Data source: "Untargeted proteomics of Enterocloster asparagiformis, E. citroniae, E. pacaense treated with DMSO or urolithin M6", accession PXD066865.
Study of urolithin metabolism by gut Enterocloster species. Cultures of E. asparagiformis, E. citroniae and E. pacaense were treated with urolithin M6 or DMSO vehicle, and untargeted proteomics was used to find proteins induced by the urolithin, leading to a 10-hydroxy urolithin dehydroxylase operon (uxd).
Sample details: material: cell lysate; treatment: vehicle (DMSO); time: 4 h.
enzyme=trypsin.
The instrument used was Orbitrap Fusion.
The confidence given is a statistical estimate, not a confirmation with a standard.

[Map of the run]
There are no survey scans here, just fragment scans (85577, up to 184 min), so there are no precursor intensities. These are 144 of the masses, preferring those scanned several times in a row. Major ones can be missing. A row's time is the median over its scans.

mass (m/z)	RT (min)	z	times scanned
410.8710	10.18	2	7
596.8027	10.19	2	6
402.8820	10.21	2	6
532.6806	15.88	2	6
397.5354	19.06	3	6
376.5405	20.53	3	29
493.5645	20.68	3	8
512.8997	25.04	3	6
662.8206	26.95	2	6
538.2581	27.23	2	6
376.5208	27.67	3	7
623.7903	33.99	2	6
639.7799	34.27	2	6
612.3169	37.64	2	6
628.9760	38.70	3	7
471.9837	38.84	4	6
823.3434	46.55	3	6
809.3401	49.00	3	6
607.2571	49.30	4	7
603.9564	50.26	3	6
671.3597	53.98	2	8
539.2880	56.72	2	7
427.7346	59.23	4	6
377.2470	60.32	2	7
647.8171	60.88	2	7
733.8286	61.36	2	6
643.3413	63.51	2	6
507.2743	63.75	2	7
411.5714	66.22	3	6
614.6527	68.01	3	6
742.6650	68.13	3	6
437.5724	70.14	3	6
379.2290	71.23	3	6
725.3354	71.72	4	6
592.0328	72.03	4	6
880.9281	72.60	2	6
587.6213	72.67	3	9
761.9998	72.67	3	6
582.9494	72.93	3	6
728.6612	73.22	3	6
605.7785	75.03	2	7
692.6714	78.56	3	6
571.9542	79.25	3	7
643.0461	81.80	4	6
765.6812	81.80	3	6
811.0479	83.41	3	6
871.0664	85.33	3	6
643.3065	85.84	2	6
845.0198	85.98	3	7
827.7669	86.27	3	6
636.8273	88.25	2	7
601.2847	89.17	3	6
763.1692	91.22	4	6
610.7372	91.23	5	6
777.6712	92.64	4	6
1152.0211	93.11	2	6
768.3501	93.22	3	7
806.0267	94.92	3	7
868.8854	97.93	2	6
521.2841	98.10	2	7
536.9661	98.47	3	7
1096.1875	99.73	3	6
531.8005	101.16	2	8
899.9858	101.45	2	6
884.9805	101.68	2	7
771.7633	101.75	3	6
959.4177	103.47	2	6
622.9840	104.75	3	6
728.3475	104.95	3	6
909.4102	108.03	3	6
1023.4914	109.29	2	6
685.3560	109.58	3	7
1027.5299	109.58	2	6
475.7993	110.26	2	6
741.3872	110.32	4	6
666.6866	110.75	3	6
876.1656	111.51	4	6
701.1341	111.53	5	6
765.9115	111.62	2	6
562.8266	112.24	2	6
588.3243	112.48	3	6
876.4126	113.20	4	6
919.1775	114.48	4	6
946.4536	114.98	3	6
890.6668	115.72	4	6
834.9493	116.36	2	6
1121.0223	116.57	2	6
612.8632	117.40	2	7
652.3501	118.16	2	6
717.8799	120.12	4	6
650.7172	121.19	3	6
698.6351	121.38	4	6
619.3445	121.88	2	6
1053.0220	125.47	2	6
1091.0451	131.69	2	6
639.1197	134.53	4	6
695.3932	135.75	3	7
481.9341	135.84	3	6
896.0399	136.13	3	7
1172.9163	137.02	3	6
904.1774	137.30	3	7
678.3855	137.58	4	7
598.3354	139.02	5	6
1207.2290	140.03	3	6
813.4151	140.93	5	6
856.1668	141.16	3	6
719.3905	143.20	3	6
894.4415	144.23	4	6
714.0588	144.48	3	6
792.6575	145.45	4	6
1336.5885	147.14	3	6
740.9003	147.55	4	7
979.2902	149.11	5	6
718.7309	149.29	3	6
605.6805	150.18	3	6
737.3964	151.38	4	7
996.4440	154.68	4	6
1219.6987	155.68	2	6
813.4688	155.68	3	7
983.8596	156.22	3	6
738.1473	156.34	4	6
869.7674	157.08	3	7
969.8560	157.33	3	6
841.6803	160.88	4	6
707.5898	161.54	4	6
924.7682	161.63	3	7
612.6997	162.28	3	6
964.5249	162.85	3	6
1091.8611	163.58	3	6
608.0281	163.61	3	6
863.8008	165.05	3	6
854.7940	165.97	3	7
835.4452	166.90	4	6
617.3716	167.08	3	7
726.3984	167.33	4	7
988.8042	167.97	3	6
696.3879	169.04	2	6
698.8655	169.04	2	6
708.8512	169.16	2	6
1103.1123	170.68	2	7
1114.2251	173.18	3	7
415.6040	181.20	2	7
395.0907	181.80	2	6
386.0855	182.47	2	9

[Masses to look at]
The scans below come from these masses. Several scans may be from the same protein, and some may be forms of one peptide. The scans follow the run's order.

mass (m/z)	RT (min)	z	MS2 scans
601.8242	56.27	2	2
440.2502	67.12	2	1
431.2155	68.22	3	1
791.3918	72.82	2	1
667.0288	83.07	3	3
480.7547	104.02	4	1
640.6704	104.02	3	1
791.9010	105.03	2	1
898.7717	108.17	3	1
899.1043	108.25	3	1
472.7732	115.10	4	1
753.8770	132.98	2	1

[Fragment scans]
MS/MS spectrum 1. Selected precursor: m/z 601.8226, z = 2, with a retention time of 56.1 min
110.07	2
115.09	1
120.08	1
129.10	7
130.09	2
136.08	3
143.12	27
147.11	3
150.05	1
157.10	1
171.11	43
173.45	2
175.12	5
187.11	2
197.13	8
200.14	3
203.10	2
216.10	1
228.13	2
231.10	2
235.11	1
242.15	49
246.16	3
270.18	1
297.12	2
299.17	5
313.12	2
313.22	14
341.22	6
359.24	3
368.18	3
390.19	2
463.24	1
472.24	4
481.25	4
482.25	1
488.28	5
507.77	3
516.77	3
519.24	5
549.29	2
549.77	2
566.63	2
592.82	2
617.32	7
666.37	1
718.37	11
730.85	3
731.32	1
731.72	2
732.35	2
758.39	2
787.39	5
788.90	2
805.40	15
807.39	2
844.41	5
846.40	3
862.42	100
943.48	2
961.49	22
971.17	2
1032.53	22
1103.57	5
Peak labels: 175.12 -> y1, 246.16 -> y2, 359.24 -> y3, 488.28 -> y4, 617.32 -> y5, 718.37 -> y6, 805.40 -> y7, 862.42 -> y8, 961.49 -> y9, 481.25 -> y9^2, 1032.53 -> y10, 516.77 -> y10^2, 1103.57 -> y11, 171.11 -> b2, 242.15 -> b3, 341.22 -> b4, 787.39 -> y7-H2O, 943.48 -> y9-H2O, 472.24 -> y9-H2O^2, 507.77 -> y10-H2O^2, 143.12 -> a2, 313.22 -> a4, 592.82 -> parent-H2O^2, 129.10 -> internal VG-CO, 157.10 -> internal VG, 203.10 -> internal TE-CO, 228.13 -> internal AVG, 231.10 -> internal TE, 299.17 -> internal AAVG
Best candidate: VAAVGSTEEIAR
Conf.: firm

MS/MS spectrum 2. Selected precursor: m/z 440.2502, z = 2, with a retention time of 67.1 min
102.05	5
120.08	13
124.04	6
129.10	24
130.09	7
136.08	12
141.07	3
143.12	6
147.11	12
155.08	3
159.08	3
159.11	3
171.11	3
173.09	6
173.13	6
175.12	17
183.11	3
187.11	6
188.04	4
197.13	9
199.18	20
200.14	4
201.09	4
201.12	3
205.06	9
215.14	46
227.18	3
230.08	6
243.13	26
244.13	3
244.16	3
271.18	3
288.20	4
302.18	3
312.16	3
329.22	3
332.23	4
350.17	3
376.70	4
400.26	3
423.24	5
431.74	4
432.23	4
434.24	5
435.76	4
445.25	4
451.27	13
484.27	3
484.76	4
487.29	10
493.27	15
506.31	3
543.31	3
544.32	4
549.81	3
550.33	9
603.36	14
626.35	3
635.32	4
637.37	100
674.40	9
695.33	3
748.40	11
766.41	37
Peak labels: 175.12 -> y1, 288.20 -> y2, 451.27 -> y3, 550.33 -> y4, 637.37 -> y5, 766.41 -> y6, 243.13 -> b2, 271.18 -> y2-NH3, 434.24 -> y3-NH3, 748.40 -> y6-H2O, 312.16 -> b3-H2O, 215.14 -> a2, 431.74 -> parent-NH3^2, 159.11 -> internal SV-CO, 187.11 -> internal SV, 350.17 -> internal SVY, 102.05 -> immonium E, 136.08 -> immonium Y
Best candidate: IESVYLR
Conf.: firm

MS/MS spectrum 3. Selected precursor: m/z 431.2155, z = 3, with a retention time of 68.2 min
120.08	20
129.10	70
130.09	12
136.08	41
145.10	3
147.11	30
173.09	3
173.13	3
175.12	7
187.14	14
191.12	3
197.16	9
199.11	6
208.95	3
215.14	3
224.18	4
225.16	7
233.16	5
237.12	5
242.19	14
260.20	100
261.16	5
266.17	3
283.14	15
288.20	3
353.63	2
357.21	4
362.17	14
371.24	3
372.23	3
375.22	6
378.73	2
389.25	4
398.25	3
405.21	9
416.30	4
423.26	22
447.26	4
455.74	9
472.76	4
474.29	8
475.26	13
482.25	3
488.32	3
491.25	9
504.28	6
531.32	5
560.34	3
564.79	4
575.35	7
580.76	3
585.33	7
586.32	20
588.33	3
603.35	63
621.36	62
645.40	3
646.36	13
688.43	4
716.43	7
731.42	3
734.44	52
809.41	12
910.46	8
Peak labels: 175.12 -> y1, 288.20 -> y2, 416.30 -> y3, 531.32 -> y4, 266.17 -> y4^2, 809.41 -> y6, 405.21 -> y6^2, 910.46 -> y7, 455.74 -> y7^2, 491.25 -> y8^2, 564.79 -> y9^2, 482.25 -> y8-H2O^2, 283.14 -> a2, 357.21 -> internal DKL, 120.08 -> immonium F, 136.08 -> immonium Y
Best candidate: YFATYDDKLR
Conf.: firm

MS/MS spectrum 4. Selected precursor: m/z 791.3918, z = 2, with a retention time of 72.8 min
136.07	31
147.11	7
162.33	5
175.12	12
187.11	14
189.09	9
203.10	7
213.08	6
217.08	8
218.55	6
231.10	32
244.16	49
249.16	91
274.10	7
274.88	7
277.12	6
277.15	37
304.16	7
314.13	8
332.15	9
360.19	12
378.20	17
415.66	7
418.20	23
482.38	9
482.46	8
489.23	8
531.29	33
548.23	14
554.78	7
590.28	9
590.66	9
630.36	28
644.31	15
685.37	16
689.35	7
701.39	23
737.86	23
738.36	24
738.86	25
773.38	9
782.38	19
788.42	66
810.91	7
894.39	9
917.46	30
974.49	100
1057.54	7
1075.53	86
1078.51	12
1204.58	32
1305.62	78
Peak labels: 175.12 -> y1, 418.20 -> y3, 531.29 -> y4, 630.36 -> y5, 701.39 -> y6, 788.42 -> y7, 917.46 -> y8, 974.49 -> y9, 1075.53 -> y10, 1204.58 -> y11, 1305.62 -> y12, 277.15 -> b2, 378.20 -> b3, 644.31 -> y12-H2O^2, 360.19 -> b3-H2O, 489.23 -> b4-H2O, 590.28 -> b5-H2O, 249.16 -> a2, 782.38 -> parent-H2O^2, 189.09 -> internal ES-CO, 203.10 -> internal TE-CO, 213.08 -> internal TE-H2O, 217.08 -> internal ES, 231.10 -> internal TE, 274.10 -> internal GES, 314.13 -> internal TET-H2O, 332.15 -> internal TET, 136.07 -> immonium Y
Best candidate: YITETGESAVINER
Conf.: firm

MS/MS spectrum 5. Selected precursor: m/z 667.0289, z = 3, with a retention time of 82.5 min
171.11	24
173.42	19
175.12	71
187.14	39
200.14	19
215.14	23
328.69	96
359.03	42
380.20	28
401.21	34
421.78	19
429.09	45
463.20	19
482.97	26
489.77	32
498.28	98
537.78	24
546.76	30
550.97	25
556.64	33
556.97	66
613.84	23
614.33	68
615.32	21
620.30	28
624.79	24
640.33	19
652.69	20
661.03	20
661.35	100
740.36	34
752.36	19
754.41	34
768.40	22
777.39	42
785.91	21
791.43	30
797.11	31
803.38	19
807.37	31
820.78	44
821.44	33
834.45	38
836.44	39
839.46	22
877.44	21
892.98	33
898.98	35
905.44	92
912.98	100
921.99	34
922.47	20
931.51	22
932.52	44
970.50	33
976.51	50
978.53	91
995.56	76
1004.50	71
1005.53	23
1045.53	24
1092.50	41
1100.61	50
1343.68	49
Peak labels: no assignments
Best candidate: no peptide assigned

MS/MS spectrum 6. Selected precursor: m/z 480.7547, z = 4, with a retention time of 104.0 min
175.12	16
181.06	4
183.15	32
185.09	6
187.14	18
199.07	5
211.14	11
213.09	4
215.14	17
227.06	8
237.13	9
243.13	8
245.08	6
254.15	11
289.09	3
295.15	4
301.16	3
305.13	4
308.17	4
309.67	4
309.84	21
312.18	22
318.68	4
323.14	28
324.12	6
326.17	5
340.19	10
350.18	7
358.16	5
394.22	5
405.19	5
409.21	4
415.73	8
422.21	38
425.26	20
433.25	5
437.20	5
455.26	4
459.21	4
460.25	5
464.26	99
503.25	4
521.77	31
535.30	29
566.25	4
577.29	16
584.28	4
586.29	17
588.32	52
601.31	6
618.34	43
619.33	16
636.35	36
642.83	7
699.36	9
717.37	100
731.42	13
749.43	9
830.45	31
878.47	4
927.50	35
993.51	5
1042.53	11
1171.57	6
Peak labels: 175.12 -> y1, 312.18 -> y2, 425.26 -> y3, 588.32 -> y4, 717.37 -> y5, 830.45 -> y6, 415.73 -> y6^2, 927.50 -> y7, 464.26 -> y7^2, 309.84 -> y7^3, 1042.53 -> y8, 521.77 -> y8^2, 1171.57 -> y9, 586.29 -> y9^2, 642.83 -> y10^2, 323.14 -> b3, 422.21 -> b4, 535.30 -> b5, 636.35 -> b6, 318.68 -> b6^2, 749.43 -> b7, 878.47 -> b8, 993.51 -> b9, 699.36 -> y5-H2O, 350.18 -> y5-H2O^2, 577.29 -> y9-H2O^2, 305.13 -> b3-H2O, 405.19 -> b4-NH3, 618.34 -> b6-H2O, 309.67 -> b6-H2O^2, 731.42 -> b7-H2O, 295.15 -> a3, 394.22 -> a4, 183.15 -> internal PI-CO, 185.09 -> internal DP-CO, 187.14 -> internal IT-CO, 211.14 -> internal PI, 213.09 -> internal DP, 215.14 -> internal IT, 227.06 -> internal ED-H2O, 243.13 -> internal LE, 245.08 -> internal ED, 326.17 -> internal DPI, 340.19 -> internal PIE, 358.16 -> internal LED, 459.21 -> internal TLED, 503.25 -> internal PIEY
Best candidate: NAHVITLEDPIEYLHR
Conf.: firm

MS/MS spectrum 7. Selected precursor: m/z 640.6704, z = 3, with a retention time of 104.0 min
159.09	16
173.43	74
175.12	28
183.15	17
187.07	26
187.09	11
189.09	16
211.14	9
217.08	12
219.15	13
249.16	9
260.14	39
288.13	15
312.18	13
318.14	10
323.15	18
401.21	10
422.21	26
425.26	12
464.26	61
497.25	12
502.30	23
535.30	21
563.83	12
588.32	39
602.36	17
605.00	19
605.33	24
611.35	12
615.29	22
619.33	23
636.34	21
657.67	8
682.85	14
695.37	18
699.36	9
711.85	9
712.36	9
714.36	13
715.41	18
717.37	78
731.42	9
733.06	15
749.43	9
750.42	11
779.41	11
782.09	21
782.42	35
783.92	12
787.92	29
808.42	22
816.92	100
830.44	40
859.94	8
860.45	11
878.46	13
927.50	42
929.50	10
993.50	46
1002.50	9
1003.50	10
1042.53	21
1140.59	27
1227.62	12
Same neutral mass as scan 6, in a different charge state and at about the same time. The peaks in common include that scan's y2, y3, y4, y5, y6, y7, y7^2 and y8.
Peak labels: 175.12 -> y1, 312.18 -> y2, 425.26 -> y3, 588.32 -> y4, 717.37 -> y5, 830.44 -> y6, 927.50 -> y7, 464.26 -> y7^2, 1042.53 -> y8, 323.15 -> b3, 422.21 -> b4, 535.30 -> b5, 636.34 -> b6, 749.43 -> b7, 878.46 -> b8, 993.50 -> b9, 497.25 -> b9^2, 699.36 -> y5-H2O, 731.42 -> b7-H2O
Best candidate: NAHVITLEDPIEYLHR
Conf.: firm

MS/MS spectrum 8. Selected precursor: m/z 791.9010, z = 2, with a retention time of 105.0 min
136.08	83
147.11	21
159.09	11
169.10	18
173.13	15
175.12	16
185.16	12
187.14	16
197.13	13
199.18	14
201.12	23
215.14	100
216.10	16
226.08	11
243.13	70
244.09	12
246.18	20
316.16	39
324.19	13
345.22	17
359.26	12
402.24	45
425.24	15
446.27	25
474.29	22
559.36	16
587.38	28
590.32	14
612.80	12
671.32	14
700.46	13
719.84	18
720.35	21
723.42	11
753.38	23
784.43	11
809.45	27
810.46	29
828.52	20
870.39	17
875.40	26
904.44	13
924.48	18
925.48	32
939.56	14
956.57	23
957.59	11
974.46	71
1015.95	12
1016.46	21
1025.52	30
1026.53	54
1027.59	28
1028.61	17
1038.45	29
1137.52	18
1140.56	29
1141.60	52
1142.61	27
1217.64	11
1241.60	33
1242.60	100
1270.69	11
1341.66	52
Peak labels: 175.12 -> y1, 345.22 -> y3, 446.27 -> y4, 559.36 -> y5, 809.45 -> y7, 924.48 -> y8, 1025.52 -> y9, 1140.56 -> y10, 1241.60 -> y11, 243.13 -> b2, 1137.52 -> b10, 324.19 -> b3-H2O, 425.24 -> b4-H2O, 215.14 -> a2, 136.08 -> immonium Y
Best candidate: EIVTDTDSYLTGLR
Conf.: firm

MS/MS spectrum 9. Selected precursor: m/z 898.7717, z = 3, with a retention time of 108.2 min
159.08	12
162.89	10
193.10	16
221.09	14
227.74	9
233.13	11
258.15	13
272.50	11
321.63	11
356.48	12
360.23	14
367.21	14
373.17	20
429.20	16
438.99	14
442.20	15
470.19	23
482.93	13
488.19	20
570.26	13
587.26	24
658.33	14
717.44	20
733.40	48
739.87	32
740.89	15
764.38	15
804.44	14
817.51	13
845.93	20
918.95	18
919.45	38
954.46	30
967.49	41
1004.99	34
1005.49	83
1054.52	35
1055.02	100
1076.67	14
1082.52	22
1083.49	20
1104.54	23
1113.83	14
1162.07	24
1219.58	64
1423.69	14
Peak labels: 360.23 -> y3, 733.40 -> y6, 367.21 -> y6^2, 804.44 -> y7, 967.49 -> y8, 1082.52 -> y9, 1423.69 -> y12, 918.95 -> y16^2, 954.46 -> y17^2, 1004.99 -> y18^2, 1054.52 -> y19^2, 159.08 -> b2, 258.15 -> b3, 373.17 -> b4, 488.19 -> b5, 587.26 -> b6, 470.19 -> b5-H2O, 429.20 -> internal VDDV, 919.45 -> y16^2 13C
Best candidate: TGVDDVVTAGDQIQNVDYAPFEGRK
Conf.: firm

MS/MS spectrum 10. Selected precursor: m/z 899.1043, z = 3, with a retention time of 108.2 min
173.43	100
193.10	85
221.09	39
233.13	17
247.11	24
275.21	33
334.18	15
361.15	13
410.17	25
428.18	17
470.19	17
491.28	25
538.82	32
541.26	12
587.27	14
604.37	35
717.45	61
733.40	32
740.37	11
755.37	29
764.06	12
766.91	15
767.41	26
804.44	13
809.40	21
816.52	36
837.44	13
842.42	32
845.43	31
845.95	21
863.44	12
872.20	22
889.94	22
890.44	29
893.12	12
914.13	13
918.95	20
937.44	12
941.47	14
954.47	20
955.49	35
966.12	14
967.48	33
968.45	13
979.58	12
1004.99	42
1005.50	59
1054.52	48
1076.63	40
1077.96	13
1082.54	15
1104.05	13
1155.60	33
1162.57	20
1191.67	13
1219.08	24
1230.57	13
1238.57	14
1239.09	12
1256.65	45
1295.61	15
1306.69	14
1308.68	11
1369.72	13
Peak labels: 733.40 -> y6, 804.44 -> y7, 1082.54 -> y9, 1295.61 -> y11, 890.44 -> y15^2, 918.95 -> y16^2, 954.47 -> y17^2, 1004.99 -> y18^2, 1054.52 -> y19^2, 1104.05 -> y20^2, 1219.08 -> y22^2, 587.27 -> b6, 470.19 -> b5-H2O, 1005.50 -> y18^2 13C
Best candidate: TGVDDVVTAGDQIQNVDYAPFEGRK selected as M+1
Conf.: good

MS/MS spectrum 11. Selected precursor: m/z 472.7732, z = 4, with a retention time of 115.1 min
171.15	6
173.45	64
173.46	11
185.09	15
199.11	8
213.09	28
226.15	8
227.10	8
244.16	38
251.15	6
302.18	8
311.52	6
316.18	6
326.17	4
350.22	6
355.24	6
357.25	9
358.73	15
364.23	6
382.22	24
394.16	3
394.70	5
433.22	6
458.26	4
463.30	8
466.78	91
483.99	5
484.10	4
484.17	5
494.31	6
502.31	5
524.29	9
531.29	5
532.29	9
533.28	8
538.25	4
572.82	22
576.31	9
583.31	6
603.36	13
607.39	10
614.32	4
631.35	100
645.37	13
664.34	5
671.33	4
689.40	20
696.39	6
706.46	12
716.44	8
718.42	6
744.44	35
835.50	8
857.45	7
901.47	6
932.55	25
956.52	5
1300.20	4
Peak labels: 244.16 -> y2, 357.25 -> y3, 494.31 -> y4, 607.39 -> y5, 706.46 -> y6, 835.50 -> y7, 932.55 -> y8, 466.78 -> y8^2, 311.52 -> y8^3, 524.29 -> y9^2, 572.82 -> y10^2, 382.22 -> y10^3, 355.24 -> b3, 502.31 -> b4, 631.35 -> b5, 316.18 -> b5^2, 744.44 -> b6, 956.52 -> b8, 226.15 -> y2-H2O, 614.32 -> b5-NH3, 171.15 -> a2, 603.36 -> a5, 716.44 -> a6, 185.09 -> internal PD-CO, 199.11 -> internal PE-CO, 213.09 -> internal PD, 227.10 -> internal PE, 251.15 -> internal LH, 326.17 -> internal LPD, 350.22 -> internal VLH, 364.23 -> internal LHL, 433.22 -> internal RFE, 463.30 -> internal VLHL, 532.29 -> internal VRFE, 538.25 -> internal PDPEV, 576.31 -> internal PEVLH, 689.40 -> internal PEVLHL
Best candidate: VVRFELPDPEVLHLPK
Conf.: firm

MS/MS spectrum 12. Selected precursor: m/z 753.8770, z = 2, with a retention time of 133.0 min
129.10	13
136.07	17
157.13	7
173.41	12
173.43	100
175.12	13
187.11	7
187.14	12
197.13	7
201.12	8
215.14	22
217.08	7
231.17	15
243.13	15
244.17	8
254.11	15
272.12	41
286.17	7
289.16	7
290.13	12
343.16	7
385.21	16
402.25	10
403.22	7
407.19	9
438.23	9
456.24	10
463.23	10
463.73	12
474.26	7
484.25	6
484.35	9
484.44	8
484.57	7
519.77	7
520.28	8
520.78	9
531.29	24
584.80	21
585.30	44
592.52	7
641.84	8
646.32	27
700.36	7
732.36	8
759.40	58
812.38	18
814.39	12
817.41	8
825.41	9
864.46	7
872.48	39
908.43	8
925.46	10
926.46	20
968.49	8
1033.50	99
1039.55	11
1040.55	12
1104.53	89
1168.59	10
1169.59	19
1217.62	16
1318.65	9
Peak labels: 175.12 -> y1, 289.16 -> y2, 402.25 -> y3, 531.29 -> y4, 646.32 -> y5, 759.40 -> y6, 872.48 -> y7, 1033.50 -> y8, 1104.53 -> y9, 1217.62 -> y10, 1318.65 -> y11, 290.13 -> b3, 403.22 -> b4, 474.26 -> b5, 272.12 -> b3-H2O, 385.21 -> b4-H2O, 456.24 -> b5-H2O, 187.14 -> internal TL-CO, 197.13 -> internal TL-H2O, 215.14 -> internal TL, 243.13 -> internal EI, 286.17 -> internal TLA
Best candidate: STTLAC[+58.0055]IIDEINR
Conf.: good

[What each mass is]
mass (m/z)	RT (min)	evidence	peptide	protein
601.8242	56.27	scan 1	VAAVGSTEEIAR	hydA
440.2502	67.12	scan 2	IESVYLR	hydA
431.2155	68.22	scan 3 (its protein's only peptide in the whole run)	YFATYDDKLR	Stage 0 sporulation protein A homolog (C0CYL6) (rests on one peptide)
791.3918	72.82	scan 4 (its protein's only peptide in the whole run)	YITETGESAVINER	Uncharacterized protein (C0D0M9) (rests on one peptide)
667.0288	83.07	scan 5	no label	-
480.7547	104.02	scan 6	NAHVITLEDPIEYLHR	Bacterial type II secretion system protein E domain-containing protein (C0CXJ0)
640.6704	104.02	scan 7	NAHVITLEDPIEYLHR	Bacterial type II secretion system protein E domain-containing protein (C0CXJ0)
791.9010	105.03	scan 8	EIVTDTDSYLTGLR	Bacterial type II secretion system protein E domain-containing protein (C0CXJ0)
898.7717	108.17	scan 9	TGVDDVVTAGDQIQNVDYAPFEGRK	hydA
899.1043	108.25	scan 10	TGVDDVVTAGDQIQNVDYAPFEGRK selected as M+1	hydA
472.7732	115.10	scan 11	VVRFELPDPEVLHLPK	Bacterial type II secretion system protein E domain-containing protein (C0CXJ0)
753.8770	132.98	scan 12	STTLAC[+58.0055]IIDEINR	Bacterial type II secretion system protein E domain-containing protein (C0CXJ0)

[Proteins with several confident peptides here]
- Scans 1, 2, 9 and 10: 3 peptides of Dihydropyrimidinase (hydA, A0ABV1D6P5, Enterocloster hominis). These scans cover residues 28-39, 399-423 and 428-434 of its 460 residues.
- Scans 6, 7, 8, 11 and 12: 4 peptides of Bacterial type II secretion system protein E domain-containing protein (CLOSTASPAR_01713, C0CXJ0, [Clostridium] asparagiforme). These scans cover residues 101-116, 140-152, 155-170 and 180-193 of its 198 residues.